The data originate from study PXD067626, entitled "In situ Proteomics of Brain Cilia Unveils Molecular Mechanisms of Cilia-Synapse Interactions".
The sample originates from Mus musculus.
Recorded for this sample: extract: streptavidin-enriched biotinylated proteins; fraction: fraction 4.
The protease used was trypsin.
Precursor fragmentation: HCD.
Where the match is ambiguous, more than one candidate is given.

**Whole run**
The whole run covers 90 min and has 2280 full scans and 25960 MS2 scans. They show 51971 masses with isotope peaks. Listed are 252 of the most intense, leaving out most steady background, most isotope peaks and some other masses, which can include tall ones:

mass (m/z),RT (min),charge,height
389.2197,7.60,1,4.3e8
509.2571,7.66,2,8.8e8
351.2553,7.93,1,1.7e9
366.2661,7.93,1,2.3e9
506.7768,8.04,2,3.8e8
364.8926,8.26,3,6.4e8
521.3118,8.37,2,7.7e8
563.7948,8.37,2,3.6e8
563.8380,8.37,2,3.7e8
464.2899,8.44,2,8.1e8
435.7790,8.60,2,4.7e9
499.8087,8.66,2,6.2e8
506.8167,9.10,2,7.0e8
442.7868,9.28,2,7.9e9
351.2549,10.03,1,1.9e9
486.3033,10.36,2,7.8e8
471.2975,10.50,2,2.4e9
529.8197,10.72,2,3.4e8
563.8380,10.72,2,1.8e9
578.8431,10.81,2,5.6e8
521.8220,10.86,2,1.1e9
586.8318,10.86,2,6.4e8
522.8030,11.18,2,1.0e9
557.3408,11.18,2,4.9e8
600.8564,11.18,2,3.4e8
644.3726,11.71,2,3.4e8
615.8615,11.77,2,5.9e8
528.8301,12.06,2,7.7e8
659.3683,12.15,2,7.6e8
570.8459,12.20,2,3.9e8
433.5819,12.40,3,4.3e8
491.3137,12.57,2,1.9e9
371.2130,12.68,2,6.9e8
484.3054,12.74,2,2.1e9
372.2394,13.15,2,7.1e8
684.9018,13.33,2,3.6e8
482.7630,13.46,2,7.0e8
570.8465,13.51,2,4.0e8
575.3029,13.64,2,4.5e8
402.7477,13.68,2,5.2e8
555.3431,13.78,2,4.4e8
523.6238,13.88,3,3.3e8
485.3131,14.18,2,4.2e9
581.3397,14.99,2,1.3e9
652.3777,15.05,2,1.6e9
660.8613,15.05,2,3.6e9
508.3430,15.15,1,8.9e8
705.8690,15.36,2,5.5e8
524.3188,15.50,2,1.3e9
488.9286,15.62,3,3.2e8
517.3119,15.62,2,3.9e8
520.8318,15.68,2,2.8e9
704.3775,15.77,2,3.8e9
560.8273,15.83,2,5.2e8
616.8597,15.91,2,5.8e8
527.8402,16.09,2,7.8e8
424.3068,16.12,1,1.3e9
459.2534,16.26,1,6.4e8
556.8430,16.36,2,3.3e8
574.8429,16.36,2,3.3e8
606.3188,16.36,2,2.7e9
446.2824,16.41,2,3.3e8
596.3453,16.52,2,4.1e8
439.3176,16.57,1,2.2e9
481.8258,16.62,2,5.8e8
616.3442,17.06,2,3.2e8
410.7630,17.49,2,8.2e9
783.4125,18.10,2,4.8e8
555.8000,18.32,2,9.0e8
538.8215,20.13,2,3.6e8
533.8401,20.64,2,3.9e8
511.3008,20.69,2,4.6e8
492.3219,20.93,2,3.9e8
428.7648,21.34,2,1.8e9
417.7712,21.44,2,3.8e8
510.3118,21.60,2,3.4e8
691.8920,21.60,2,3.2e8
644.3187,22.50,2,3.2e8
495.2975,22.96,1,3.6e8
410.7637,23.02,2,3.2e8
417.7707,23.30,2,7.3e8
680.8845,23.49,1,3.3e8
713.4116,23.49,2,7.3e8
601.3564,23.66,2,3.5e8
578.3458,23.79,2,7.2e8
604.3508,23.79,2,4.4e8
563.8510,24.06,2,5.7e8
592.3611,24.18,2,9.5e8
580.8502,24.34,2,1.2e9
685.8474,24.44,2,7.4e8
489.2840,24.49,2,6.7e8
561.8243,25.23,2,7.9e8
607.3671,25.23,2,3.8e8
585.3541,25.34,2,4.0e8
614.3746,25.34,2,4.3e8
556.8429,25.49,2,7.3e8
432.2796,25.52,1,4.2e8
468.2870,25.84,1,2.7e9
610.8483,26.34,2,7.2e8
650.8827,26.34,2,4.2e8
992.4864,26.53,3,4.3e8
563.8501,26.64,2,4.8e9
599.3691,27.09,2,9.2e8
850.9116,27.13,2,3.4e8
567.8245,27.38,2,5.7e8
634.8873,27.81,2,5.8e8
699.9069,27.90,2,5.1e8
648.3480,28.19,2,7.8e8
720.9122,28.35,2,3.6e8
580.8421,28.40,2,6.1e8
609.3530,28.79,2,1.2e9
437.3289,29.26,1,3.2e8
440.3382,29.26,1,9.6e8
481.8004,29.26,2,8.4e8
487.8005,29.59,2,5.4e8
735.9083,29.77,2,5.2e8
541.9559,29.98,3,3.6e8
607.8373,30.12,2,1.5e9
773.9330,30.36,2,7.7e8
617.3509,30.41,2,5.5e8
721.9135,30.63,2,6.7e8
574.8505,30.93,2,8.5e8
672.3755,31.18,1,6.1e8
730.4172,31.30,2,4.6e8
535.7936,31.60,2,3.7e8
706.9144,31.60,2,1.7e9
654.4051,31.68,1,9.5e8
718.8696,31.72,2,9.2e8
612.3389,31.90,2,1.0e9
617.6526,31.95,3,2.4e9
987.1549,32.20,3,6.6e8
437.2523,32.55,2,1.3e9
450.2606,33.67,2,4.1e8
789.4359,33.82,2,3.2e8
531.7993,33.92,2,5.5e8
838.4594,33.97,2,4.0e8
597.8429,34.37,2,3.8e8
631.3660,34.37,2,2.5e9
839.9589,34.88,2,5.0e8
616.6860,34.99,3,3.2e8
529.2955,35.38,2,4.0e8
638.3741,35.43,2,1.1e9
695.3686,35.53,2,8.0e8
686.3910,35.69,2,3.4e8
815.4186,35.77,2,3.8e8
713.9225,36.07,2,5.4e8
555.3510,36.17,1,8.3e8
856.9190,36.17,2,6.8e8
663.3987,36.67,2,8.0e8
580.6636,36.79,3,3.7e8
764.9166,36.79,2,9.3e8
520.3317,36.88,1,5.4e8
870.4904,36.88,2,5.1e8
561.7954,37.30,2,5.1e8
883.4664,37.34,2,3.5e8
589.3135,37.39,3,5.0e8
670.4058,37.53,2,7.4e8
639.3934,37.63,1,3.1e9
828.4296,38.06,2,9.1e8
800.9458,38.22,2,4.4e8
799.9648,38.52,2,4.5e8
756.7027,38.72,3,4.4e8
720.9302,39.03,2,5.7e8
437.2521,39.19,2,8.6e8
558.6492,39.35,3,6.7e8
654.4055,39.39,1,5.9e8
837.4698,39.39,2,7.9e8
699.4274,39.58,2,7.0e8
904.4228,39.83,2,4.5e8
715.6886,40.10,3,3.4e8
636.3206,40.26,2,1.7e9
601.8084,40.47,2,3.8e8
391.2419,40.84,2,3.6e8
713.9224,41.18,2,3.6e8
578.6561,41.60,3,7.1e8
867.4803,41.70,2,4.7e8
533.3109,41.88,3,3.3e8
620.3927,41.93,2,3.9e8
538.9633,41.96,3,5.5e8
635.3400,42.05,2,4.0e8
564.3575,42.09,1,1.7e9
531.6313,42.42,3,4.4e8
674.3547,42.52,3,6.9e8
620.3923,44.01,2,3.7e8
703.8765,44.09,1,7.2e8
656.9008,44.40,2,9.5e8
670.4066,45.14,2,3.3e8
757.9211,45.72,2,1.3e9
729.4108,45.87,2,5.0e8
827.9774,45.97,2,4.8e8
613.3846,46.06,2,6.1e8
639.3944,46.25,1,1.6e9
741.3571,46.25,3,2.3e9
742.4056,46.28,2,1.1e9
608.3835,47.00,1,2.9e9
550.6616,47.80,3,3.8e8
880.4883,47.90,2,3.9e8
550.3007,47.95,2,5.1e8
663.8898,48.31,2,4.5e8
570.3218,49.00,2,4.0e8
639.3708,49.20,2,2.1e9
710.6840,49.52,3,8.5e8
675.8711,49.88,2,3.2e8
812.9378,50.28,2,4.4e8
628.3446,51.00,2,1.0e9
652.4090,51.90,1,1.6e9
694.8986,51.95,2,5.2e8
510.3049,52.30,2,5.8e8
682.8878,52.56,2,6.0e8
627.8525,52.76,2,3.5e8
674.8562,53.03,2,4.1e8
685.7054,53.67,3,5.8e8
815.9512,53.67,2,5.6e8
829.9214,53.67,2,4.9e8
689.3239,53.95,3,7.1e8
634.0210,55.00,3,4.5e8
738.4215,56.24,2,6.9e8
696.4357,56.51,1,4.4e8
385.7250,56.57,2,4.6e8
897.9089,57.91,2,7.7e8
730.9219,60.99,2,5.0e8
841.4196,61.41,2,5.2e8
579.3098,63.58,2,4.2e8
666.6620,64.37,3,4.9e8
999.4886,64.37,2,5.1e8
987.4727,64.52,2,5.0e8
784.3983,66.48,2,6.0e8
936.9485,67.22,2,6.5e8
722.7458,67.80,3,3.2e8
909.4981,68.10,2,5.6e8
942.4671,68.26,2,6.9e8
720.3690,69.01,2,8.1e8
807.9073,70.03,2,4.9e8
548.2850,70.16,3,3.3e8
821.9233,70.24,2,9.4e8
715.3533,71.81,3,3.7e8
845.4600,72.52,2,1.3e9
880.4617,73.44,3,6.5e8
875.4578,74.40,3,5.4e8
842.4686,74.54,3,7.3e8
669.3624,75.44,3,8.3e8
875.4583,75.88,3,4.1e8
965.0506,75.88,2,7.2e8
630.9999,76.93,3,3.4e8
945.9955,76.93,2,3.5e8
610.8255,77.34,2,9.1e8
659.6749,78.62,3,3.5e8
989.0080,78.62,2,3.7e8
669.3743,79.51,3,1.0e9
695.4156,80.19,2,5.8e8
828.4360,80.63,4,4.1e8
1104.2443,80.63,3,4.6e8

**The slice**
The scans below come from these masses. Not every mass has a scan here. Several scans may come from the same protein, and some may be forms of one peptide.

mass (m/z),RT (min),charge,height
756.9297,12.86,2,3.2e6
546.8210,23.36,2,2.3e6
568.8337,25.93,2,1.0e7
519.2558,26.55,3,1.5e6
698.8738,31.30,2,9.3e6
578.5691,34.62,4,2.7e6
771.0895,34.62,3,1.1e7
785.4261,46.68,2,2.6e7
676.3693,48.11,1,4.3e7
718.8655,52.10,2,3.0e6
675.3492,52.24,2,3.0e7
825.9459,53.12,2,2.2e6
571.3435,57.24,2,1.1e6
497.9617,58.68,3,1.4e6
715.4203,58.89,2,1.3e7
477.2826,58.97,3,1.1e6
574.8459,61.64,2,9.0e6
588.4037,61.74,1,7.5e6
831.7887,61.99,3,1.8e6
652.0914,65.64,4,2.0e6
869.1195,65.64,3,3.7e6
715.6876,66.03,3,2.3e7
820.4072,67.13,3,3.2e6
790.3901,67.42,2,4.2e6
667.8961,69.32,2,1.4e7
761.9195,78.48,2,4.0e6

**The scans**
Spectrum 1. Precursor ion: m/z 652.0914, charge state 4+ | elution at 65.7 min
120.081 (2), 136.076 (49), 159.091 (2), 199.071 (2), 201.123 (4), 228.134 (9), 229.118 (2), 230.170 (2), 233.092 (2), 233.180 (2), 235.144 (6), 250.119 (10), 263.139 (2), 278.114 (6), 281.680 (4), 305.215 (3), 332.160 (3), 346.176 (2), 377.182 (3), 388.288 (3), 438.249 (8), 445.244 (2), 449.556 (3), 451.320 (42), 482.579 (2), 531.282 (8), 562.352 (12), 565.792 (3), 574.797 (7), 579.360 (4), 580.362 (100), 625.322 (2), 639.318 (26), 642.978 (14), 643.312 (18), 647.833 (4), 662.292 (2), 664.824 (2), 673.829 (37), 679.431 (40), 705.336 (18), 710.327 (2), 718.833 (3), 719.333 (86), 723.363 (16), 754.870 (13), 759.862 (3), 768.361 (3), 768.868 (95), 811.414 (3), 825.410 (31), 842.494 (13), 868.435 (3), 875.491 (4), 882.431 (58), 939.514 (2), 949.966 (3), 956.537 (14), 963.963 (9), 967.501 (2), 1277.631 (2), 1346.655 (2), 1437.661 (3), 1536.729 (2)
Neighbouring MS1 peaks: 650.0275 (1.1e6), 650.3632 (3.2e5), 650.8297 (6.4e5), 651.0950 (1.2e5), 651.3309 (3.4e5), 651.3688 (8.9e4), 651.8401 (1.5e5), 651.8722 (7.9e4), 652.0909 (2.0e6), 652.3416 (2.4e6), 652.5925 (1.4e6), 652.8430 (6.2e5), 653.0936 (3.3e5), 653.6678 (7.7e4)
First choice: [+304.2071]-LRGEDGESEC[+57.0215]VINYVEK[+304.2071]
Confidence: confident, 99%
Protein: Cytosolic 10-formyltetrahydrofolate dehydrogenase (Aldh1l1, Q8R0Y6)
Explained peaks:
580.36 y2
768.87 b11^2+
719.33 b10^2+
882.43 b13^2+
136.08 imm. Y
451.32 y1
679.43 y3
825.41 b12^2+
639.32 b9^2+
956.54 y5
842.49 y4
562.35 y2-H2O
250.12 internal NY-CO
963.96 b14^2+
228.13 internal IN
531.28 b7^2+
438.25 b5^2+
574.80 b8^2+
278.11 internal NY
235.14 internal YV-CO
281.68 y2-H2O^2+
875.49 b5
647.83 precursor-NH3^4+
201.12 internal VE-CO
305.22 whole tag
565.79 b8-H2O^2+
377.18 internal NYV
1437.66 b10
759.86 b11-H2O^2+
1277.63 b9
229.12 internal VE
1536.73 b11
263.14 internal YV
939.51 y5-NH3
710.33 b10-H2O^2+

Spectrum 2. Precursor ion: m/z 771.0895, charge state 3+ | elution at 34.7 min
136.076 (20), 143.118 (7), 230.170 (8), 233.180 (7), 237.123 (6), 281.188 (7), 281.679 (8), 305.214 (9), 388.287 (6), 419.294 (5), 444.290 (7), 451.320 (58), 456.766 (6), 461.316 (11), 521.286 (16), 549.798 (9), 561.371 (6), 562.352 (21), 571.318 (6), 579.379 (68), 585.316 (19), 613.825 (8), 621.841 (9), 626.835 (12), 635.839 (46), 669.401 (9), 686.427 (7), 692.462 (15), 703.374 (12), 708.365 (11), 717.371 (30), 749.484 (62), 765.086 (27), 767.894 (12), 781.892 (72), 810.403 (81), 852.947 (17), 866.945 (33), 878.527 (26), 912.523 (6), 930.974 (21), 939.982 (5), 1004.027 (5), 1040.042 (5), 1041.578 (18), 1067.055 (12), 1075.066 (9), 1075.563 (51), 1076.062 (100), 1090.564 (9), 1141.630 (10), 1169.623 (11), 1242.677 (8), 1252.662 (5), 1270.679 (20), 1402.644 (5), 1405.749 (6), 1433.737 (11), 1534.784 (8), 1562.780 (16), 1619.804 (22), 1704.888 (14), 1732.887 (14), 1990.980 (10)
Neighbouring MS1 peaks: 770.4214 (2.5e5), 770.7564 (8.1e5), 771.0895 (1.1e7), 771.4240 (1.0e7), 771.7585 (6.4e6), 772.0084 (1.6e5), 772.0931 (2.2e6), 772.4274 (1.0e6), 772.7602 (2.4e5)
First choice: [+304.2071]-RPQPEEGATYEGIQK[+304.2071]
Confidence: confident, 99%
Protein: Cytosolic 10-formyltetrahydrofolate dehydrogenase (Aldh1l1, Q8R0Y6)
Explained peaks:
810.40 b12^2+
781.89 b11^2+
579.38 y2
749.48 y4
451.32 y1
635.84 b9^2+
866.95 b13^2+
717.37 b10^2+
765.09 precursor-H2O^3+
878.53 y5
1619.80 b12
562.35 y2-NH3
930.97 b14^2+
136.08 imm. Y
1270.68 b9
585.32 b8^2+
1562.78 b11
521.29 b6^2+
692.46 y3
1704.89 a13
1732.89 b13
626.84 b9-H2O^2+
1433.74 b10
461.32 b1
708.37 b10-H2O^2+
1169.62 b8
1141.63 a8
305.21 whole tag
669.40 b3-NH3
549.80 b7^2+
281.68 y2-NH3^2+
1534.78 a11
1242.68 a9
686.43 b3
561.37 y2-H2O
1405.75 a10
912.52 b5
456.77 b5^2+
1252.66 b9-H2O

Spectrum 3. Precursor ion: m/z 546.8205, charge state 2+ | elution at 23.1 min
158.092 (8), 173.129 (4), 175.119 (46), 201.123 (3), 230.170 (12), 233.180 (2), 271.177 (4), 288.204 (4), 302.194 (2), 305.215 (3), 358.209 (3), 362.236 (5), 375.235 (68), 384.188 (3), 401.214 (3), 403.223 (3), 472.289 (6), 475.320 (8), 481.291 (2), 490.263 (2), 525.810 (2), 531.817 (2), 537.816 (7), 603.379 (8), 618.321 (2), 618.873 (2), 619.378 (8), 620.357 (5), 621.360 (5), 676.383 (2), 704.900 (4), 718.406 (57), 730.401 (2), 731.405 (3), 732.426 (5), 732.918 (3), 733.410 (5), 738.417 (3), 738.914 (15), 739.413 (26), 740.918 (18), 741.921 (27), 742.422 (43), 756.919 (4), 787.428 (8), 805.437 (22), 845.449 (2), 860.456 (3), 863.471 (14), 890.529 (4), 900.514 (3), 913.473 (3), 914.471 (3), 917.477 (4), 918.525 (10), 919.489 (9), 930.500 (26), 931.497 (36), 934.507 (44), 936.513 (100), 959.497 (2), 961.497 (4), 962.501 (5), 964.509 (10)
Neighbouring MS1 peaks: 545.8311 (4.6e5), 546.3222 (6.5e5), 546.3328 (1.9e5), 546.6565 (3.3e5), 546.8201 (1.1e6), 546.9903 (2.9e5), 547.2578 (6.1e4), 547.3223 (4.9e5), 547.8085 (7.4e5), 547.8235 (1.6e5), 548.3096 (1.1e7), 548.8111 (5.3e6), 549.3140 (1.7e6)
First choice: [+304.2071]-GLQDSIR
Confidence: confident, 99%
Protein: Desmoplakin (Dsp, E9Q557)
Explained peaks:
375.24 y3
718.41 b4
175.12 y1
805.44 b5
918.53 b6
787.43 b5-H2O
475.32 b2
603.38 b3
158.09 y1-NH3
537.82 precursor-H2O^2+
362.24 b1
288.20 y2
271.18 y2-NH3
890.53 a6
305.22 whole tag
731.41 y6
358.21 y3-NH3
900.51 b6-H2O
490.26 y4
618.32 y5

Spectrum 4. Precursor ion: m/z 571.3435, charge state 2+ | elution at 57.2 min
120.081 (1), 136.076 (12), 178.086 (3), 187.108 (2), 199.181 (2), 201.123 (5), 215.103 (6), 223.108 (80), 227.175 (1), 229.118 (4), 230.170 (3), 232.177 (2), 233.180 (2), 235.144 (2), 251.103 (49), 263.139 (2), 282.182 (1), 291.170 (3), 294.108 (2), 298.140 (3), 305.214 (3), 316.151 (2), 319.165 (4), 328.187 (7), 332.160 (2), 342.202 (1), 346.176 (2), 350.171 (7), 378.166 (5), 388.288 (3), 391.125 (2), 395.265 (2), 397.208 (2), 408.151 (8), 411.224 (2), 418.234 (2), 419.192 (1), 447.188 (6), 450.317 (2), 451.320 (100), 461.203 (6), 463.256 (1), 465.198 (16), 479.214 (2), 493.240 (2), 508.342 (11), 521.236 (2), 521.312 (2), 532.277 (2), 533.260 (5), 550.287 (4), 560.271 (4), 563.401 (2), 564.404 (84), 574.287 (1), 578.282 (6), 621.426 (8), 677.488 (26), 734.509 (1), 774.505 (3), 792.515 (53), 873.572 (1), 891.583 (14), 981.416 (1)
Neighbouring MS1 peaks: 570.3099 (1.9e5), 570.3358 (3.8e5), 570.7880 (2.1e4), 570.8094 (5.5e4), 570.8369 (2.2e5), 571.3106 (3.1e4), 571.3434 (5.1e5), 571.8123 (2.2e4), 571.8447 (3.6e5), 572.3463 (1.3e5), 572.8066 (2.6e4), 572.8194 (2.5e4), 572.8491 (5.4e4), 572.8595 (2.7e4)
First choice: SYVDLLK[+304.2071]
Confidence: confident, 98%
Protein: N-alpha-acetyltransferase 15, NatA auxiliary subunit (Naa15, Q80UM3)
Explained peaks:
451.32 y1
564.40 y2
223.11 a2
792.52 y4
251.10 b2
677.49 y3
465.20 b4
891.58 y5
136.08 imm. Y
350.17 b3
328.19 internal VDL
447.19 b4-H2O
578.28 b5
215.10 internal VD
378.17 internal YVD
201.12 internal DL-CO
229.12 internal DL
550.29 a5
560.27 b5-H2O
305.21 whole tag
774.51 y4-H2O
235.14 internal YV-CO
199.18 internal LL-CO
332.16 b3-H2O
263.14 internal YV
187.11 internal VD-CO
227.18 internal LL
342.20 internal DLL
873.57 y5-H2O

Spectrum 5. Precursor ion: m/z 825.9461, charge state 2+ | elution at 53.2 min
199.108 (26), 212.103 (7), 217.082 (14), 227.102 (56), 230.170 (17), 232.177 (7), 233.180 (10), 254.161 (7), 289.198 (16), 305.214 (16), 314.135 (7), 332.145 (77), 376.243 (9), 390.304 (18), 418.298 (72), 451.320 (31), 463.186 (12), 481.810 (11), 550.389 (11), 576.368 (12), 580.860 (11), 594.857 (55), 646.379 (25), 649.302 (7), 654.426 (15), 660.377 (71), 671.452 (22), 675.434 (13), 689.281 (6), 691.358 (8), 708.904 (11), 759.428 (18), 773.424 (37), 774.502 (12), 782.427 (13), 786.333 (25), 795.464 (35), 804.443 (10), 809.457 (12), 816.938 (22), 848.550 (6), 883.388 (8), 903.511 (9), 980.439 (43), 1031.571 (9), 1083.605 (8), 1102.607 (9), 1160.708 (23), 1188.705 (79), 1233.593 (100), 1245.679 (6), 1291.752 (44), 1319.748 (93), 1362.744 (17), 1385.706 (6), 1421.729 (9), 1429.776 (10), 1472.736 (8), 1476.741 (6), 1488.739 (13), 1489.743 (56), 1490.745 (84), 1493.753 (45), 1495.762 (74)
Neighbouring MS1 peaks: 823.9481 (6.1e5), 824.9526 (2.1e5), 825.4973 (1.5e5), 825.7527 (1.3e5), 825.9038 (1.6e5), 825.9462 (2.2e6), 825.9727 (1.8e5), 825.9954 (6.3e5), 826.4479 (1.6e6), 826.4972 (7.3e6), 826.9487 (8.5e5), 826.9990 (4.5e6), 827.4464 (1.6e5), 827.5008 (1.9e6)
First choice: [+304.2071]-LPRPPPPEMPES
Confidence: confident, 99%
Protein: Solute carrier family 25 member 3 (Slc25a3, Q8VEM8)
Explained peaks:
1233.59 y11
1319.75 b9
1188.71 b8
332.15 y3
418.30 b1
660.38 b9^2+
227.10 internal PE
594.86 b8^2+
1291.75 a9
980.44 y9
773.42 b11^2+
199.11 internal PE-CO
786.33 y7
1160.71 a8
816.94 precursor-H2O^2+
671.45 b3
390.30 a1
305.21 whole tag
654.43 b3-NH3
217.08 y2-H2O
463.19 y4
708.90 b10^2+
481.81 b6^2+
883.39 y8
254.16 internal PR
649.30 internal PPPPEM
314.14 y3-H2O
689.28 y6

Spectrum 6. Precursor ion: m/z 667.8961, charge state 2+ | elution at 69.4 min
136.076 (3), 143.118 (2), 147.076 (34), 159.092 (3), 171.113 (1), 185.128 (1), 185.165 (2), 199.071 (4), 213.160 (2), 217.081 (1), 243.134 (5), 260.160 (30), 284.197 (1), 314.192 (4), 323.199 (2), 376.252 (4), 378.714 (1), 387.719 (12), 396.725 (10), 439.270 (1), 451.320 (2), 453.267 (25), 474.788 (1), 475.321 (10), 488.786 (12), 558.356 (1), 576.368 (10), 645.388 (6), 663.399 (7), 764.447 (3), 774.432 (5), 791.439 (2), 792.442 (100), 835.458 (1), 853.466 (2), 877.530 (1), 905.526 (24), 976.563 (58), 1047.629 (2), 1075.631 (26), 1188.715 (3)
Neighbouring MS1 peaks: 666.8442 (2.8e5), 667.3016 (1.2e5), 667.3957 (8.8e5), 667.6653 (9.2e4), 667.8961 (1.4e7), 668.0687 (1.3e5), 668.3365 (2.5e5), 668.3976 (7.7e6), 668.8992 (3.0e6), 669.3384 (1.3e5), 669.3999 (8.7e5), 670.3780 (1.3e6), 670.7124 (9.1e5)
First choice: [+304.2071]-AVTSEIAVLQ
Confidence: confident, 99%
Protein: Dolichyl-diphosphooligosaccharide--protein glycosyltransferase subunit 1 (Rpn1, Q91YQ5)
Explained peaks:
792.44 b5
976.56 b7
147.08 y1
260.16 y2
1075.63 b8
905.53 b6
576.37 b3
475.32 b2
663.40 b4
645.39 b4-H2O
243.13 y2-NH3
774.43 b5-H2O
199.07 internal SE-H2O
376.25 b1
764.45 a5
1188.72 b9
143.12 internal AV-CO
213.16 internal VL
185.17 internal VL-CO
877.53 a6
284.20 internal IAV
185.13 internal IA
558.36 b3-H2O
171.11 internal AV
217.08 internal SE

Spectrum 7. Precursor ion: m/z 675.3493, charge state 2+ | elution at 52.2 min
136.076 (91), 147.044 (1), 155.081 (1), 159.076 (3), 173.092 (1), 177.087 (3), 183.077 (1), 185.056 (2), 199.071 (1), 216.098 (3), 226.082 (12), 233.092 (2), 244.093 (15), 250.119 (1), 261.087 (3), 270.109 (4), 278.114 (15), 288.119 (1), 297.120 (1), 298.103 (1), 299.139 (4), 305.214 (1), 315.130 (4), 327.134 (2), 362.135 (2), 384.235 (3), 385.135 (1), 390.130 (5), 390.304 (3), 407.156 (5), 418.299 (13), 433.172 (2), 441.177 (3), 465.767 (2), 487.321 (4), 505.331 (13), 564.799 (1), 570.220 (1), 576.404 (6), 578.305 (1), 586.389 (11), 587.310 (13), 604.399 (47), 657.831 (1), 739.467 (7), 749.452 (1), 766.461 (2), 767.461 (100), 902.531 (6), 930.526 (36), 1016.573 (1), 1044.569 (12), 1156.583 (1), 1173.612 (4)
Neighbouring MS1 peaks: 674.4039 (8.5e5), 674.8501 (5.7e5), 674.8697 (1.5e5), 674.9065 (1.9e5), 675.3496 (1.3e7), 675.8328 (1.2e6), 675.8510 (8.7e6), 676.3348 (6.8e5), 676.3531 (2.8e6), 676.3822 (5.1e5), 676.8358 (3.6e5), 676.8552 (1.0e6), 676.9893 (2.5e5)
First choice: [+304.2071]-ISVYYNEAS
Confidence: confident, 99%
Protein: Tubulin beta-3 chain (Tubb3, Q9ERD7)
Explained peaks:
767.46 b4
136.08 imm. Y
604.40 b3
930.53 b5
244.09 internal NE
278.11 internal YN
505.33 b2
418.30 b1
1044.57 b6
226.08 internal NE-H2O
586.39 b3-H2O
739.47 a4
902.53 a5
576.40 a3
407.16 internal YNE
299.14 internal YY-CO
315.13 internal NEA
1173.61 b7
487.32 b2-H2O
441.18 internal YYN
216.10 internal NE-CO
159.08 y2-H2O
177.09 y2
390.30 a1
327.13 internal YY
749.45 b4-H2O
305.21 whole tag
1016.57 a6
570.22 internal YYNE
288.12 y3-H2O
297.12 internal NEA-H2O
250.12 internal YN-CO
1156.58 b7-NH3

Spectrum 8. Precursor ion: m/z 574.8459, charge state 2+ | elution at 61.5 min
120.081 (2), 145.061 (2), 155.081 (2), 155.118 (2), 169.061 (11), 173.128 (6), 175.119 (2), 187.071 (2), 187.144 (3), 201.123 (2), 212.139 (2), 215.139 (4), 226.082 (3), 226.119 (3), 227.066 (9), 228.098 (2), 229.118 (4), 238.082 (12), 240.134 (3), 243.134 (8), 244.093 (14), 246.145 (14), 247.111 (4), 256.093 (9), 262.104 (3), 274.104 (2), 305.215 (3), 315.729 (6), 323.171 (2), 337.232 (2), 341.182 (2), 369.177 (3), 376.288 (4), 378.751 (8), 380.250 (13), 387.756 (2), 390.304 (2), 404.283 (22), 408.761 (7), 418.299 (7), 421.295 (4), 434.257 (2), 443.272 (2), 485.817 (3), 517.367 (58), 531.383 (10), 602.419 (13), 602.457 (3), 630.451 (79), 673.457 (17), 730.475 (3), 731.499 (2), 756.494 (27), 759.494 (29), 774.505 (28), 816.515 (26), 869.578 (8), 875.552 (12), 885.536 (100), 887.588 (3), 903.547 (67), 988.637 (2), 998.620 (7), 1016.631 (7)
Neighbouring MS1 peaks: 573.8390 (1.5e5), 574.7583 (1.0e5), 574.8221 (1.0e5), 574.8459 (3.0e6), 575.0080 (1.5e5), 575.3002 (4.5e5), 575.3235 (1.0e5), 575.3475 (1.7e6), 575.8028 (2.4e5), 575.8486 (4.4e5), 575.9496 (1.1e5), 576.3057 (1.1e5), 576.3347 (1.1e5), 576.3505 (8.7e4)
First choice: [+304.2071]-VLIEGSIN
Confidence: confident, 99%
Protein: Actin-related protein 2/3 complex subunit 4 (Arpc4, P59999)
Explained peaks:
885.54 b6-H2O
630.45 b3
903.55 b6
517.37 b2
759.49 b4
816.52 b5
404.28 b1
246.15 y2
875.55 a6
169.06 internal EG-H2O
256.09 internal EGS-H2O
243.13 internal IE
998.62 b7-H2O
1016.63 b7
173.13 internal SI-CO
229.12 y2-NH3
376.29 a1
215.14 internal IE-CO
305.22 whole tag
602.46 a3
201.12 internal SI
988.64 a7
187.07 internal EG
731.50 a4
274.10 internal EGS
145.06 internal GS

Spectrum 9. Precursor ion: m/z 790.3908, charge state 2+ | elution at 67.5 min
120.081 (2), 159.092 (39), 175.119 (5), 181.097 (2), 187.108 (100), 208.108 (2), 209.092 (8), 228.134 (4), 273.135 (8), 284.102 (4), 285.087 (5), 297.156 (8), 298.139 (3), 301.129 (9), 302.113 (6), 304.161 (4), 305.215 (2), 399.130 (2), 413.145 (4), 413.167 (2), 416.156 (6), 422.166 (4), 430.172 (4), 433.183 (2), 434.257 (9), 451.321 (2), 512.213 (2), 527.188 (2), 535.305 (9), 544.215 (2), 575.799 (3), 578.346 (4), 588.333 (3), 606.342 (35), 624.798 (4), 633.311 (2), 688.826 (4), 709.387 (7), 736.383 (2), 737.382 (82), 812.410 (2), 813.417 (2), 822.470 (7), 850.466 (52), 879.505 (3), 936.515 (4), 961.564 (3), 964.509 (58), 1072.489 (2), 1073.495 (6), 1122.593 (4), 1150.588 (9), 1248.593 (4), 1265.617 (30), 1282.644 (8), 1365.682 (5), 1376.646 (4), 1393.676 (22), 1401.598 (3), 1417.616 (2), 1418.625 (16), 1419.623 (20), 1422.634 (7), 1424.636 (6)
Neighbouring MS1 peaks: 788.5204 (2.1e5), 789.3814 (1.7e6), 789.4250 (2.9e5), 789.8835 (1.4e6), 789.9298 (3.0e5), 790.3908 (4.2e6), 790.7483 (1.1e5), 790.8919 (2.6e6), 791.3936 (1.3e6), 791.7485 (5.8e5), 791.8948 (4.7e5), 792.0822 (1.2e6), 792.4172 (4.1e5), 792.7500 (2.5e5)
First choice: [+304.2071]-ETAMINWDQPA
Confidence: confident, 99%
Protein: Cytosolic 10-formyltetrahydrofolate dehydrogenase (Aldh1l1, Q8R0Y6)
Explained peaks:
187.11 y2
737.38 b4
964.51 b6
850.47 b5
159.09 imm. W
606.34 b3
1265.62 b8
1393.68 b9
535.31 b2
434.26 b1
301.13 internal NW
1150.59 b7
297.16 y3-H2O
273.14 internal NW-CO
709.39 a4
822.47 a5
416.16 internal NWD
302.11 internal WD
1365.68 a9
228.13 internal IN
936.52 a6
1376.65 b9-NH3
1248.59 b8-NH3
1122.59 a7
578.35 a3
430.17 internal WDQ
588.33 b3-H2O
298.14 y3-NH3
544.22 internal NWDQ
413.17 y4-NH3
305.22 whole tag

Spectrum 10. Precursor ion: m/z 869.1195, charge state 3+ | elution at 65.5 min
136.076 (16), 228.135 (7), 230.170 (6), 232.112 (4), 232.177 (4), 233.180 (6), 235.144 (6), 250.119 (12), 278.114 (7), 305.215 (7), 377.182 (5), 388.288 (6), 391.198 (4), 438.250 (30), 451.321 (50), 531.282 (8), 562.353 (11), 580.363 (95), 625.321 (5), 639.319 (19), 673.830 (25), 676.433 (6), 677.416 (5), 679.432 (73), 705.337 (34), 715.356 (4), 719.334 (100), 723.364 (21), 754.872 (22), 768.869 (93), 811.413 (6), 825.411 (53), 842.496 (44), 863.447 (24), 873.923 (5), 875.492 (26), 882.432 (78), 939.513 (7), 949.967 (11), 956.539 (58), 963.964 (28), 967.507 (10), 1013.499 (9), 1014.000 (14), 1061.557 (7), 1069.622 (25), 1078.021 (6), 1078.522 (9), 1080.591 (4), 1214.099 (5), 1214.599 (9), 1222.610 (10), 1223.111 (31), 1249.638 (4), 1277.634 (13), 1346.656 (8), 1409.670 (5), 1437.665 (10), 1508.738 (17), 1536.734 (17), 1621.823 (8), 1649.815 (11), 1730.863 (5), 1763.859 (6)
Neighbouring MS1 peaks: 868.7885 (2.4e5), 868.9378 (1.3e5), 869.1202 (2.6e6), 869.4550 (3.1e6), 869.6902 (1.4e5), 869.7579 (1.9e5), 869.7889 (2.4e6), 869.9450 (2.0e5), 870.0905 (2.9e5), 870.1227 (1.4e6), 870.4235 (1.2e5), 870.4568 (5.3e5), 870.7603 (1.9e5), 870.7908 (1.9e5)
The same neutral mass as scan 1, in a different charge state and at about the same time. The peaks in common include that scan's b12^2+, b13^2+, b14^2+, y1, y2, y3, y4 and y5.
First choice: [+304.2071]-LRGEDGESEC[+57.0215]VINYVEK[+304.2071]
Confidence: confident, 99%
Protein: Cytosolic 10-formyltetrahydrofolate dehydrogenase (Aldh1l1, Q8R0Y6)
Explained peaks:
719.33 b10^2+
580.36 y2
768.87 b11^2+
882.43 b13^2+
679.43 y3
956.54 y5
825.41 b12^2+
451.32 y1
842.50 y4
438.25 b5^2+
963.96 b14^2+
875.49 b5
1069.62 y6
863.45 precursor-NH3^3+
639.32 b9^2+
1536.73 b11
1508.74 a11
136.08 imm. Y
1014.00 b15^2+ iso1
1277.63 b9
250.12 internal NY-CO
562.35 y2-H2O
1649.82 b12
1437.67 b10
1013.50 b15^2+
1078.52 b16^2+ iso1
531.28 b7^2+
1621.82 a12
228.14 internal IN
939.51 y5-NH3
305.22 whole tag
1061.56 b7
278.11 internal NY
1763.86 b13
1078.02 b16^2+
1409.67 a10
873.92 b13-NH3^2+
377.18 internal NYV
1730.86 y12
1249.64 a9
391.20 internal INY

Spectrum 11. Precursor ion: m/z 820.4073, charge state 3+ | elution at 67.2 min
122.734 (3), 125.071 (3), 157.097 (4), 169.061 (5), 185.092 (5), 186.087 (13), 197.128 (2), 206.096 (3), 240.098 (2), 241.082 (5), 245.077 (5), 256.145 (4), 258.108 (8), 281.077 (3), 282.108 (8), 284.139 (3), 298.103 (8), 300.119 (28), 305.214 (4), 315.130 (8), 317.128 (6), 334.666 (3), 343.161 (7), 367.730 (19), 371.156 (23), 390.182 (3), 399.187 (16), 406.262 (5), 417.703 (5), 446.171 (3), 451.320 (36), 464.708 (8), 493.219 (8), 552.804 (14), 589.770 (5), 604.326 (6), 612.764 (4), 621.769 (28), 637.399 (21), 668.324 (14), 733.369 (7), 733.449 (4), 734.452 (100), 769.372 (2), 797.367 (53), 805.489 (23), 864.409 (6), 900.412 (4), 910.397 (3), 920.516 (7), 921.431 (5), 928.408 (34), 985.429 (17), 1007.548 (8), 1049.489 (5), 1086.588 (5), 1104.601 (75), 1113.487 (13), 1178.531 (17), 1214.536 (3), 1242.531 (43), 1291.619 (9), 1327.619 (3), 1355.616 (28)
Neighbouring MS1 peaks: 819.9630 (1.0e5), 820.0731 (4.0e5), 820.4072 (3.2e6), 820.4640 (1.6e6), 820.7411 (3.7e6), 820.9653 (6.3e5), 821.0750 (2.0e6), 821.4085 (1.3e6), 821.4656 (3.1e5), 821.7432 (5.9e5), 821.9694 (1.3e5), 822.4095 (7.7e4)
First choice: [+304.2071]-TM[+15.9949]DEMGQEIPSDAPWK[+304.2071]
Confidence: confident, 99%
Protein: Amine oxidase [flavin-containing] B (Maob, Q8BW75)
Explained peaks:
734.45 y3
1104.60 y7
797.37 b4
1242.53 b8
451.32 y1
928.41 b5
1355.62 b9
300.12 internal PSD
805.49 y4
371.16 internal PSDA
637.40 y2
367.73 y3^2+
985.43 b6
1178.53 b8-CH4SO
552.80 y7^2+
668.32 b3
186.09 internal GQ
1113.49 b7
1291.62 b9-CH4SO
315.13 internal GQE
282.11 internal PSD-H2O
258.11 internal QE
1007.55 y6
733.37 b4-CH4SO
920.52 y5
864.41 b5-CH4SO
317.13 internal MGQ
604.33 b3-CH4SO
1049.49 b7-CH4SO
1086.59 y7-H2O
185.09 internal PS
245.08 internal DE
921.43 b6-CH4SO
406.26 b1
256.15 internal PW-CO
305.21 whole tag
900.41 a5
157.10 internal PS-CO
284.14 internal PW
1327.62 a9
446.17 internal EMGQ
1214.54 a8
910.40 b5-H2O
769.37 a4
240.10 internal QE-H2O

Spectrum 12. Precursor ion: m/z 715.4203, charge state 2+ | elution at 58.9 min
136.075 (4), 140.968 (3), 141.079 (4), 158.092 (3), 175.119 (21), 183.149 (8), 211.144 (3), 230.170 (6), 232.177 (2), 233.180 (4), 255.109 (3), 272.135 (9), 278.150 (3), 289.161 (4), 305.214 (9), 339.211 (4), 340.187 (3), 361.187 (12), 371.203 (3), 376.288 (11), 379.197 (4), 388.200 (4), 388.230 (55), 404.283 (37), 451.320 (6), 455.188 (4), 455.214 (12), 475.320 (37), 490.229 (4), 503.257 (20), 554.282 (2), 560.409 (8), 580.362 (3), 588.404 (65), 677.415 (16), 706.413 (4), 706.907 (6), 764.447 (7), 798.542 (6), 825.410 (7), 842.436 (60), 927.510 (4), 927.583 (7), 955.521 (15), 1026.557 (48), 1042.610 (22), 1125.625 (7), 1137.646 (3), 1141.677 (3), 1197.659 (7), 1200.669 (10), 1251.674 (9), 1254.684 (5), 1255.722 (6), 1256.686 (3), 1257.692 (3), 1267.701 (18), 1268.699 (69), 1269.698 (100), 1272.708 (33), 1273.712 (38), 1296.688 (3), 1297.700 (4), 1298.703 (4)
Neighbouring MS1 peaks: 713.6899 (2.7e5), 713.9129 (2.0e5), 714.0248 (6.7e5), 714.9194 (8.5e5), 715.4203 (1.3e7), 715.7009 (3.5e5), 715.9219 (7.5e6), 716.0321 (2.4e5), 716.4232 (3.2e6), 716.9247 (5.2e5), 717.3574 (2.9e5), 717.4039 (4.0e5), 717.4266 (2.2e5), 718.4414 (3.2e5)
First choice: [+304.2071]-VAIPIEDVNR
Confidence: confident, 99%
Protein: Dedicator of cytokinesis protein 1 (Dock1, Q8BUR4)
Explained peaks:
588.40 b3
842.44 y7
388.23 y3
1026.56 y9
404.28 b1
475.32 b2
1042.61 b7
175.12 y1
503.26 y4
955.52 y8
455.21 internal PIED
376.29 a1
272.14 y2-NH3
305.21 whole tag
183.15 internal IP-CO
560.41 a3
825.41 y7-NH3
927.58 b6
706.91 precursor-NH3^2+
1255.72 b9
798.54 b5
289.16 y2
706.41 precursor-H2O^2+
340.19 internal PIE
1141.68 b8
371.20 y3-NH3
158.09 y1-NH3
211.14 internal IP
554.28 internal PIEDV

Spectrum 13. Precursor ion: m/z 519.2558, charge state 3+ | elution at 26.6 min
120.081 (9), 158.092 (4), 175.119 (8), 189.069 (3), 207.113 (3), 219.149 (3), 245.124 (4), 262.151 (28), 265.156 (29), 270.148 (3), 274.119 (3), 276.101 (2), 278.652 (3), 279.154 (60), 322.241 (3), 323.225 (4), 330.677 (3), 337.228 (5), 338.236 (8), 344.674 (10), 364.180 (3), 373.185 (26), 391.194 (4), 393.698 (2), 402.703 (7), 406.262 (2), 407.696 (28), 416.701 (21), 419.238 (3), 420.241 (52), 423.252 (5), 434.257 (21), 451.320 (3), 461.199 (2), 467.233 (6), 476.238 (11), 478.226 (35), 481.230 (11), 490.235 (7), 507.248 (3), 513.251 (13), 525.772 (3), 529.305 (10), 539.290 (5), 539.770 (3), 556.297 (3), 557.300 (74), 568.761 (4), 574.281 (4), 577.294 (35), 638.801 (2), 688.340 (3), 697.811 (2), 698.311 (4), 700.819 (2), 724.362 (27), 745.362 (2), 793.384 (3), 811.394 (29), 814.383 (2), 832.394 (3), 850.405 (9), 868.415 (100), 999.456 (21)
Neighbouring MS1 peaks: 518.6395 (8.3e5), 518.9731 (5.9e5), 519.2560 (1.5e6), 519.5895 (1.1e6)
First choice: [+304.2071]-DHMGSFVSESR
Confidence: confident, 99%
Protein: Mitochondrial potassium channel ATP-binding subunit (Abcb8, Q9CXJ4)
Explained peaks:
868.42 y8
557.30 b2
279.15 b2^2+
420.24 b1
478.23 y4
577.29 y5
811.39 y7
262.15 y2
407.70 b5-H2O^2+
724.36 y6
373.19 b4^2+
416.70 b5^2+
999.46 y9
513.25 precursor-H2O^3+
481.23 b6-H2O^2+
529.31 a2
344.67 b3^2+
850.41 y8-H2O
120.08 imm. F
175.12 y1
490.24 b6^2+
539.29 b2-H2O
245.12 y2-NH3
158.09 y1-NH3
574.28 b8-H2O^2+
391.19 y3
568.76 y10^2+
539.77 b7^2+
270.15 b2-H2O^2+
688.34 b3
364.18 b4-H2O^2+
832.39 b5
793.38 y7-H2O
189.07 internal MG
276.10 internal MGS
638.80 b9-H2O^2+
461.20 y4-NH3
814.38 b5-H2O
745.36 b4

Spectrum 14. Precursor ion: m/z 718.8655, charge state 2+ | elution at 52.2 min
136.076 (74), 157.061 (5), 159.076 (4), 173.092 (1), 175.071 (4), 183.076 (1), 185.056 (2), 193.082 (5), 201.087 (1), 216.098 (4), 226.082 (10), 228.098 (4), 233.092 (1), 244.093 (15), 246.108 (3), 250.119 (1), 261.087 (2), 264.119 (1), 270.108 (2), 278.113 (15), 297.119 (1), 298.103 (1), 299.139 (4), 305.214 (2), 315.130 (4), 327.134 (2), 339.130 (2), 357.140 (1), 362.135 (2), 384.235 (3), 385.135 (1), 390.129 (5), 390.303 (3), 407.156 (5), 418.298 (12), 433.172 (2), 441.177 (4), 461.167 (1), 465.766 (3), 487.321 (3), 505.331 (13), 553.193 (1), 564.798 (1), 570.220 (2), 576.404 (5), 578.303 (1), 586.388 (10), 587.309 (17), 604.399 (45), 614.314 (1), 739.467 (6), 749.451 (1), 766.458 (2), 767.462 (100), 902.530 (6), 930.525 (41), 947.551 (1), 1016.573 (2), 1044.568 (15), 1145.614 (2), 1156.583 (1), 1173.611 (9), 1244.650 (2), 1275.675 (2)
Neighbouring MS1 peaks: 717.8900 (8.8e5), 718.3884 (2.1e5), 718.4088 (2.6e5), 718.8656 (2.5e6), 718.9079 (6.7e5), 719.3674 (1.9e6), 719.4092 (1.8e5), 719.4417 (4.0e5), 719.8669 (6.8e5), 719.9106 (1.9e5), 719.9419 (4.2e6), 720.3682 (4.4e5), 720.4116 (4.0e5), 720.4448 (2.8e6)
Against scan 7, the neutral mass is about 87.03 Da heavier. Shared peaks include scan 7's b1, b2, b3, b4, b5, b6 and b7. Shifted by that mass: that scan's y2 to 264.12 (y3 here).
First choice: [+304.2071]-ISVYYNEASS
Confidence: confident, 99%
Protein: Tubulin beta-3 chain (Tubb3, Q9ERD7)
Explained peaks:
767.46 b4
136.08 imm. Y
604.40 b3
930.53 b5
244.09 internal NE
1044.57 b6
278.11 internal YN
505.33 b2
418.30 b1
586.39 b3-H2O
226.08 internal NE-H2O
1173.61 b7
739.47 a4
902.53 a5
193.08 y2
407.16 internal YNE
576.40 a3
441.18 internal YYN
315.13 internal NEA
175.07 y2-H2O
159.08 internal AS
299.14 internal YY-CO
216.10 internal NE-CO
487.32 b2-H2O
390.30 a1
246.11 y3-H2O
327.13 internal YY
1244.65 b8
1016.57 a6
1145.61 a7
570.22 internal YYNE
305.21 whole tag
749.45 b4-H2O
297.12 internal NEA-H2O
173.09 internal EA-CO
201.09 internal EA
183.08 internal EA-H2O
1156.58 b7-NH3
250.12 internal YN-CO
264.12 y3

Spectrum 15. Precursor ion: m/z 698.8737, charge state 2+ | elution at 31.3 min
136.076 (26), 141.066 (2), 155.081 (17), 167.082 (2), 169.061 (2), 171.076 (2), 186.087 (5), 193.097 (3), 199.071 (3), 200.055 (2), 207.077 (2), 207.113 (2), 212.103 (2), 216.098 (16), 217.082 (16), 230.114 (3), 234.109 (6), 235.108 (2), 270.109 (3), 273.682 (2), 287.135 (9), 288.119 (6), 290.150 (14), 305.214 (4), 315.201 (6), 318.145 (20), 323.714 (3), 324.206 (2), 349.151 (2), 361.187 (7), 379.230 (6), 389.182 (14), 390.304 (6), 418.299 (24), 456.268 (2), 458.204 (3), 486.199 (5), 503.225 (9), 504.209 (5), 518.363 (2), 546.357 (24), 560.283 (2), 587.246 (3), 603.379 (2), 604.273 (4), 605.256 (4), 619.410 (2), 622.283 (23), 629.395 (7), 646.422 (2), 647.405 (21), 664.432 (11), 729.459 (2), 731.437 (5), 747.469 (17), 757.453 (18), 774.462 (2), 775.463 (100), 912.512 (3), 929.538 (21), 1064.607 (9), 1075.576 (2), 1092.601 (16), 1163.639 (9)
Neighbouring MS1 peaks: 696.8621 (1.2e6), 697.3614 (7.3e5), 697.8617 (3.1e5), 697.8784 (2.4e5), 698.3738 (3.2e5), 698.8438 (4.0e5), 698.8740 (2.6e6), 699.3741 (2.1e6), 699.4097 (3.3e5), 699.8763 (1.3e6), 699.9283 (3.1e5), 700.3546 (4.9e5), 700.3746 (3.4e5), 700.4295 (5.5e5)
First choice: [+304.2071]-IQTQPGYANT
Confidence: confident, 99%
Protein: Solute carrier family 25 member 3 (Slc25a3, Q8VEM8)
Explained peaks:
775.46 b4
136.08 imm. Y
546.36 b2
418.30 b1
622.28 y6
647.41 b3
929.54 b6
318.15 internal PGY
757.45 b4-H2O
155.08 internal PG
747.47 a4
216.10 y2-H2O
217.08 y2-NH3
1092.60 b7
389.18 internal PGYA
1163.64 b8
503.23 internal PGYAN
287.14 y3-H2O
1064.61 a7
629.40 b3-H2O
288.12 y3-NH3
234.11 y2
390.30 a1
186.09 internal AN
605.26 y6-NH3
305.21 whole tag
604.27 y6-H2O
230.11 internal QT
912.51 b6-NH3
212.10 internal QT-H2O
619.41 a3
235.11 internal YA
1075.58 b7-NH3
207.11 internal YA-CO
349.15 internal YAN
518.36 a2

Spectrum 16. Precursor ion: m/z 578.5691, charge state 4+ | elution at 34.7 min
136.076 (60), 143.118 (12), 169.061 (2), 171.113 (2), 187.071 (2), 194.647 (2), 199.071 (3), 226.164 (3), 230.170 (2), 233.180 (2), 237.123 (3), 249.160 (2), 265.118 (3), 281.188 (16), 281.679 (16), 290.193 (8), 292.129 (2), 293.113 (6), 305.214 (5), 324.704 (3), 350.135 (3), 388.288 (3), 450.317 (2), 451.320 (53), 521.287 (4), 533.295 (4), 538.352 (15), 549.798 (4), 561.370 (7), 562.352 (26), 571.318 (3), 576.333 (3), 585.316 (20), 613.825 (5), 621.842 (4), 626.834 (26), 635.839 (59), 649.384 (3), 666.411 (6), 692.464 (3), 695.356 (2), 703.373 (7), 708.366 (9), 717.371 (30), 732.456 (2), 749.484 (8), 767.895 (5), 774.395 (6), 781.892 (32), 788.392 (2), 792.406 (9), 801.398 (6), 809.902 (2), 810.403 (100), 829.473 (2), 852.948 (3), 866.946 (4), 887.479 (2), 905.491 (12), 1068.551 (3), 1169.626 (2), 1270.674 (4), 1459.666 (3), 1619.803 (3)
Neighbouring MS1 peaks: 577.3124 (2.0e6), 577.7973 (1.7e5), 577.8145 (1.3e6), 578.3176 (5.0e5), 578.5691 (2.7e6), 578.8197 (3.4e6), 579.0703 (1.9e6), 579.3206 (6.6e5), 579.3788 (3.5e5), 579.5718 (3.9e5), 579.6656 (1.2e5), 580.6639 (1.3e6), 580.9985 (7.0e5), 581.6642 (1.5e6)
The same neutral mass as scan 2, in a different charge state and at about the same time. Shared peaks include that scan's b10^2+, b11^2+, b12, b12^2+, b13^2+, y1, y3 and y4.
First choice: [+304.2071]-RPQPEEGATYEGIQK[+304.2071]
Confidence: confident, 99%
Protein: Cytosolic 10-formyltetrahydrofolate dehydrogenase (Aldh1l1, Q8R0Y6)
Explained peaks:
810.40 b12^2+
136.08 imm. Y
635.84 b9^2+
451.32 y1
781.89 b11^2+
717.37 b10^2+
562.35 y2-NH3
626.83 b9-H2O^2+
585.32 b8^2+
281.68 y2-NH3^2+
143.12 internal GI-CO
708.37 b10-H2O^2+
290.19 y2^2+
749.48 y4
561.37 y2-H2O
801.40 b12-H2O^2+
293.11 internal YE
305.21 whole tag
866.95 b13^2+
1270.67 b9
521.29 b6^2+
549.80 b7^2+
350.14 internal YEG
692.46 y3
265.12 internal TY
237.12 internal TY-CO
226.16 y1^2+
1619.80 b12
1169.63 b8
171.11 internal GI
187.07 internal EG
732.46 y4-NH3
169.06 internal EG-H2O

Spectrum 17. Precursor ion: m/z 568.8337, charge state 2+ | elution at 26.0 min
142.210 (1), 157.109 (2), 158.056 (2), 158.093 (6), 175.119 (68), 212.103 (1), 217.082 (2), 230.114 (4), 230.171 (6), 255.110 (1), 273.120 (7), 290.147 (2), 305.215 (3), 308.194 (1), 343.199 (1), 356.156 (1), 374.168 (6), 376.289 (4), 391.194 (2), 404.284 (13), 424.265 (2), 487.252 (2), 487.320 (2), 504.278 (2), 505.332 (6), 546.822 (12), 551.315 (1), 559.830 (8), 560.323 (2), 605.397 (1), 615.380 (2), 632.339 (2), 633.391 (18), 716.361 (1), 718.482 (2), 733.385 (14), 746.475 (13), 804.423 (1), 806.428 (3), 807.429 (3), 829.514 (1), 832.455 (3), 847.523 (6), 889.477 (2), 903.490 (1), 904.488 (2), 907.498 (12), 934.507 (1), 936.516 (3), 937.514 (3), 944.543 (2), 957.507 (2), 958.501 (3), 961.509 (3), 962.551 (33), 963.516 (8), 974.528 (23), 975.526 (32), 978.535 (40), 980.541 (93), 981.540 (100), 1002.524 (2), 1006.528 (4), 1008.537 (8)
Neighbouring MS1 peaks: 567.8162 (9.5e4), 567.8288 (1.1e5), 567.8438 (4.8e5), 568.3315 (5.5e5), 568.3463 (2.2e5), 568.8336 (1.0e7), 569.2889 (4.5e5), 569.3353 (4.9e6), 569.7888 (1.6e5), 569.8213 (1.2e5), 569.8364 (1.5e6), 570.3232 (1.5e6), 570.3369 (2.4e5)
First choice: [+304.2071]-VTQLTDR
Confidence: confident, 99%
Protein: Desmoplakin (Dsp, E9Q557)
Explained peaks:
175.12 y1
962.55 b6
633.39 b3
733.39 y6
404.28 b1
746.48 b4
559.83 precursor-H2O^2+
273.12 y2-NH3
158.09 y1-NH3
847.52 b5
505.33 b2
374.17 y3-NH3
376.29 a1
305.22 whole tag
504.28 y4
290.15 y2
391.19 y3
615.38 b3-H2O
487.25 y4-NH3
632.34 y5
718.48 a4
560.32 precursor-NH3^2+
157.11 y1-H2O
487.32 b2-H2O
944.54 b6-H2O
343.20 internal TQL
829.51 b5-H2O
605.40 a3
716.36 y6-NH3

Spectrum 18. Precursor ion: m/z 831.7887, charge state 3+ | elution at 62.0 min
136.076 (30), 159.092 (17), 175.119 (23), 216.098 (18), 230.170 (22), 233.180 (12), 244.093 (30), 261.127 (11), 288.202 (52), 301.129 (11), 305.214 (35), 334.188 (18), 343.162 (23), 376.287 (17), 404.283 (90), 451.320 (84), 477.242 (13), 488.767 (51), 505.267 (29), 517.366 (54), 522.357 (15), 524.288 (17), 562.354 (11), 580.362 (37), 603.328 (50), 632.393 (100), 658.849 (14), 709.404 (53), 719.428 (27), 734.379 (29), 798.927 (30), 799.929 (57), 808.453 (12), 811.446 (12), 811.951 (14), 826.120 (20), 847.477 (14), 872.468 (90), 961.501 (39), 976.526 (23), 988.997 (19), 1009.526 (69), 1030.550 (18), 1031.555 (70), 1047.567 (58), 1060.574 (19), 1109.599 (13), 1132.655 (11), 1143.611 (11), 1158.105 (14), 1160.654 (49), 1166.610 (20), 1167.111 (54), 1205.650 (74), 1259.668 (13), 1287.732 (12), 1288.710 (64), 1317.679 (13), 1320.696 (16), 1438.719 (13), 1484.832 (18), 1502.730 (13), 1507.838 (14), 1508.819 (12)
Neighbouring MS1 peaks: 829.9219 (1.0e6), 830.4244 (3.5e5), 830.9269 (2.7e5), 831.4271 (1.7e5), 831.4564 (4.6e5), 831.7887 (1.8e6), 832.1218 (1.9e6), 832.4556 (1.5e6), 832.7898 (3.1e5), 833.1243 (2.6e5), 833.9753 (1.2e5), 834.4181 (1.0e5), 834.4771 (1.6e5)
First choice: [+304.2071]-VLN[+0.9840]SQEALQPVHYEEK[+304.2071]
Confidence: confident, 99%
Protein: Amine oxidase [flavin-containing] B (Maob, Q8BW75)
Explained peaks:
632.39 b3
404.28 b1
872.47 y4
451.32 y1
1205.65 y7
1009.53 y5
1288.71 b9
1047.57 b7
517.37 b2
709.40 y3
603.33 y7^2+
1160.65 b8
580.36 y2
305.21 whole tag
136.08 imm. Y
505.27 y5^2+
719.43 b4
976.53 b6
989.00 y14^2+
1484.83 b11
334.19 internal PVH
216.10 internal SQ
376.29 a1
811.95 b12^2+ iso1
847.48 b5
658.85 y8-NH3^2+
811.45 b12^2+
562.35 y2-H2O
301.13 internal HY
1143.61 b8-NH3
1132.66 a8

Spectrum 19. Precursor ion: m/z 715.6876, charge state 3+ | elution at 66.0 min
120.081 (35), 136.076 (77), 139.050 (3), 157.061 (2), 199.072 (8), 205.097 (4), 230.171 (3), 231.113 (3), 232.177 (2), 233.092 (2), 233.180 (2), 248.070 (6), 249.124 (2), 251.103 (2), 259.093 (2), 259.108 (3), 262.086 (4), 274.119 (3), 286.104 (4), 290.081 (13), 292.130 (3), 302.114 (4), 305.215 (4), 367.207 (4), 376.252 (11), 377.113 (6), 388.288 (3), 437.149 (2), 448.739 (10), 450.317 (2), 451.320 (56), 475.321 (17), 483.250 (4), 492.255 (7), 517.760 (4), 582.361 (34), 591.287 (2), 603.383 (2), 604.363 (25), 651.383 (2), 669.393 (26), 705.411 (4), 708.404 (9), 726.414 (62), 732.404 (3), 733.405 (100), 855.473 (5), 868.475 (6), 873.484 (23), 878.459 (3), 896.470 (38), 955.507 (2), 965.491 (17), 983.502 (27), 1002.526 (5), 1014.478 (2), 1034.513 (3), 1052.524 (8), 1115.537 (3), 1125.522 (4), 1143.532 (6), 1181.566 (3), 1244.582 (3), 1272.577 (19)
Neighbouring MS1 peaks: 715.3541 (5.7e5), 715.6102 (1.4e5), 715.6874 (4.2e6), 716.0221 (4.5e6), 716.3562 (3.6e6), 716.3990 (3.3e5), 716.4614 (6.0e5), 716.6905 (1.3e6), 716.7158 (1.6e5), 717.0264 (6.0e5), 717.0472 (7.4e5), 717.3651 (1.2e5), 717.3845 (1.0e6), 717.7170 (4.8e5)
First choice: [+304.2071]-AVEEYSC[+57.0215]EFGSMK[+304.2071]
Confidence: confident, 99%
Protein: Solute carrier family 25 member 3 (Slc25a3, Q8VEM8)
Explained peaks:
733.41 b4
136.08 imm. Y
726.41 y4
451.32 y1
896.47 b5
120.08 imm. F
582.36 y2
983.50 b6
669.39 y3
604.36 b3
873.48 y5
1272.58 b8
475.32 b2
965.49 b6-H2O
290.08 internal C[+57.0215]E
376.25 b1
708.40 y4-H2O
377.11 internal SC[+57.0215]E
248.07 internal SC[+57.0215]
1143.53 b7
868.48 a5
1002.53 y6
855.47 y5-H2O
705.41 a4
205.10 internal FG
305.22 whole tag
262.09 internal C[+57.0215]E-CO
1125.52 b7-H2O
292.13 internal FGS
1244.58 a8
1115.54 a7
878.46 b5-H2O
274.12 internal FGS-H2O
437.15 internal C[+57.0215]EF
233.09 internal YS-H2O
955.51 a6
651.38 y3-H2O
251.10 internal YS
259.09 internal EE

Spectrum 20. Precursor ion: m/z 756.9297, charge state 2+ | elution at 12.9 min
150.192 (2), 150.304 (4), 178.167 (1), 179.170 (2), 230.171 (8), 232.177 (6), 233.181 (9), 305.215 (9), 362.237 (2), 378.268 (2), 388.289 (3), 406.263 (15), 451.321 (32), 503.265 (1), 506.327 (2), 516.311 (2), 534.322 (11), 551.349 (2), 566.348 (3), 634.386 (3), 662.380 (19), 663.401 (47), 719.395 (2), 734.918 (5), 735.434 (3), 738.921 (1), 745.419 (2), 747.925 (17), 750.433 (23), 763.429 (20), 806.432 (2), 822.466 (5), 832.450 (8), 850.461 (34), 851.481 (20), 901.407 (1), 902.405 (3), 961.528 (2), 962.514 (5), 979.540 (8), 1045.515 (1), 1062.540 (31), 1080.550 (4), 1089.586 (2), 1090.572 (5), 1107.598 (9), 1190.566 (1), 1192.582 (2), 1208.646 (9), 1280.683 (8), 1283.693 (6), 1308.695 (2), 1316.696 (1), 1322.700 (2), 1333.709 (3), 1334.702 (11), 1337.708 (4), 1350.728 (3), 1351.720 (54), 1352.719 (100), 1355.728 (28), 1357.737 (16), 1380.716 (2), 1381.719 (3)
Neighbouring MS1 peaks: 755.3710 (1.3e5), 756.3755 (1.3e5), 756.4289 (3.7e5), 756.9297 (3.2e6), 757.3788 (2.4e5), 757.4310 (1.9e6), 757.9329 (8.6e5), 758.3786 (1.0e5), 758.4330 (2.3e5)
First choice: [+304.2071]-TQQTSPDK[+304.2071]
Confidence: confident, 99%
Protein: N-alpha-acetyltransferase 15, NatA auxiliary subunit (Naa15, Q80UM3)
Explained peaks:
663.40 y3
850.46 b5
451.32 y1
1062.54 b7
750.43 y4
763.43 b4
851.48 y5
662.38 b3
747.93 precursor-H2O^2+
406.26 b1
534.32 b2
1107.60 y7
305.22 whole tag
979.54 y6
832.45 b5-H2O
1090.57 y7-NH3
962.51 y6-NH3
822.47 a5
634.39 a3
735.43 a4
566.35 y2
1089.59 y7-H2O
506.33 a2
516.31 b2-H2O
378.27 a1
745.42 b4-H2O
961.53 y6-H2O
1045.52 b7-NH3

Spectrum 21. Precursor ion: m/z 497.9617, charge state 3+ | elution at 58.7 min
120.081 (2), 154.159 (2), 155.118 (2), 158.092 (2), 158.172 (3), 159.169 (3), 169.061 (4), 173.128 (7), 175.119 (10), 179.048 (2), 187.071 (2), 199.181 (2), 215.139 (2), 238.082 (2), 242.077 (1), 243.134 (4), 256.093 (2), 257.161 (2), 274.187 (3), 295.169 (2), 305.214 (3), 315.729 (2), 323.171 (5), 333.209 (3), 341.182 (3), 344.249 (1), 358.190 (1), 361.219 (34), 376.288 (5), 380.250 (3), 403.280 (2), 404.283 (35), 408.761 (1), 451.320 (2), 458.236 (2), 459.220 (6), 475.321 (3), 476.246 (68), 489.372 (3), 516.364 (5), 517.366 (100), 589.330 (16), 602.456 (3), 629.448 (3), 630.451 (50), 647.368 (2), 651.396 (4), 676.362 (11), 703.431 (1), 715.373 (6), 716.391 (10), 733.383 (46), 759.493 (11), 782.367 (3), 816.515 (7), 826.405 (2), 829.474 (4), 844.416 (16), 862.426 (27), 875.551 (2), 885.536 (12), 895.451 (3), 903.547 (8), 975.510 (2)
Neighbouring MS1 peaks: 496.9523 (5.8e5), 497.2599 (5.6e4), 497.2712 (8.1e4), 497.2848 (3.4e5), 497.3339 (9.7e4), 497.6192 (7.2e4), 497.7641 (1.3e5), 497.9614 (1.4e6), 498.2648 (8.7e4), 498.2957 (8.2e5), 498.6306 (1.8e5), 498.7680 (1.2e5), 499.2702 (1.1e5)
Against scan 8, this peptide measures about 343.19 Da heavier. Shared peaks include that scan's b1, b2, b3, b4, b5 and b6. Moved by the same mass: scan 8's y2 to 589.33 (y5 here).
First choice: [+304.2071]-VLIEGSIN[+0.9840]SVR
Confidence: confident, 99%
Protein: Actin-related protein 2/3 complex subunit 4 (Arpc4, P59999)
Explained peaks:
517.37 b2
476.25 y4
630.45 b3
733.38 y7
404.28 b1
361.22 y3
862.43 y8
589.33 y5
844.42 y8-H2O
885.54 b6-H2O
759.49 b4
676.36 y6
175.12 y1
903.55 b6
816.52 b5
459.22 y4-NH3
715.37 y7-H2O
376.29 a1
243.13 internal IE
169.06 internal EG-H2O
602.46 a3
305.21 whole tag
274.19 y2
489.37 a2
295.17 y5^2+
458.24 y4-H2O
215.14 internal IE-CO
975.51 y9
875.55 a6
158.09 y1-NH3
187.07 internal EG
257.16 y2-NH3
358.19 y7-H2O^2+

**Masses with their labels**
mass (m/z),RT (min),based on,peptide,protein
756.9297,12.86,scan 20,[+304.2071]-TQQTSPDK[+304.2071],Naa15
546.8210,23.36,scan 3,[+304.2071]-GLQDSIR,Dsp
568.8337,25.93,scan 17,[+304.2071]-VTQLTDR,Dsp
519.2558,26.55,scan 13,[+304.2071]-DHMGSFVSESR,Abcb8
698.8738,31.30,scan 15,[+304.2071]-IQTQPGYANT,Slc25a3
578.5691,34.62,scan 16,[+304.2071]-RPQPEEGATYEGIQK[+304.2071],Aldh1l1
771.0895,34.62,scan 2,[+304.2071]-RPQPEEGATYEGIQK[+304.2071],Aldh1l1
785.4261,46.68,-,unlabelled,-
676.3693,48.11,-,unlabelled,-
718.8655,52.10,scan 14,[+304.2071]-ISVYYNEASS,Tubb3
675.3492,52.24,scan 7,[+304.2071]-ISVYYNEAS,Tubb3
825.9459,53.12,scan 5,[+304.2071]-LPRPPPPEMPES,Slc25a3
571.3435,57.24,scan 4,SYVDLLK[+304.2071],Naa15
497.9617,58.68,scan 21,[+304.2071]-VLIEGSIN[+0.9840]SVR,Arpc4
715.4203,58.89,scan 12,[+304.2071]-VAIPIEDVNR,Dock1
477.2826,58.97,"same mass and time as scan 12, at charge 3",[+304.2071]-VAIPIEDVNR,Dock1
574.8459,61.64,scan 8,[+304.2071]-VLIEGSIN,Arpc4
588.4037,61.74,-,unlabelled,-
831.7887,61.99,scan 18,[+304.2071]-VLN[+0.9840]SQEALQPVHYEEK[+304.2071],Maob
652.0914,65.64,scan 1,[+304.2071]-LRGEDGESEC[+57.0215]VINYVEK[+304.2071],Aldh1l1
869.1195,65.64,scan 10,[+304.2071]-LRGEDGESEC[+57.0215]VINYVEK[+304.2071],Aldh1l1
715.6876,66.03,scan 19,[+304.2071]-AVEEYSC[+57.0215]EFGSMK[+304.2071],Slc25a3
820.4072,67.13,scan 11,[+304.2071]-TM[+15.9949]DEMGQEIPSDAPWK[+304.2071],Maob
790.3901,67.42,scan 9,[+304.2071]-ETAMINWDQPA,Aldh1l1
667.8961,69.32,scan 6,[+304.2071]-AVTSEIAVLQ,Rpn1
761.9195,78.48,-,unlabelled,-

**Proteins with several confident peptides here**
- Scans 1, 2, 9, 10 and 16: 3 peptides of Cytosolic 10-formyltetrahydrofolate dehydrogenase (Aldh1l1, Q8R0Y6). These scans cover residues 191-205, 207-217 and 395-411 of its 902 residues.
- Scans 3 and 17: 2 peptides of Desmoplakin (Dsp, E9Q557). These scans cover residues 406-412 and 872-878 of its 2883 residues.
- Scans 4 and 20: 2 peptides of N-alpha-acetyltransferase 15, NatA auxiliary subunit (Naa15, Q80UM3). These scans cover residues 177-184 and 537-543 of its 865 residues.
- Scans 5, 15 and 19: 3 peptides of Solute carrier family 25 member 3 (Slc25a3, Q8VEM8). These scans cover residues 46-58, 185-194 and 337-348 of its 357 residues.
- Scans 7 and 14: 2 peptides of Tubulin beta-3 chain (Tubb3, Q9ERD7). These scans cover residues 47-56 of its 450 residues.
- Scans 8 and 21: 2 peptides of Actin-related protein 2/3 complex subunit 4 (Arpc4, P59999). These scans cover residues 61-71 of its 168 residues.
- Scans 11 and 18: 2 peptides of Amine oxidase [flavin-containing] B (Maob, Q8BW75). These scans cover residues 121-136 and 371-386 of its 520 residues.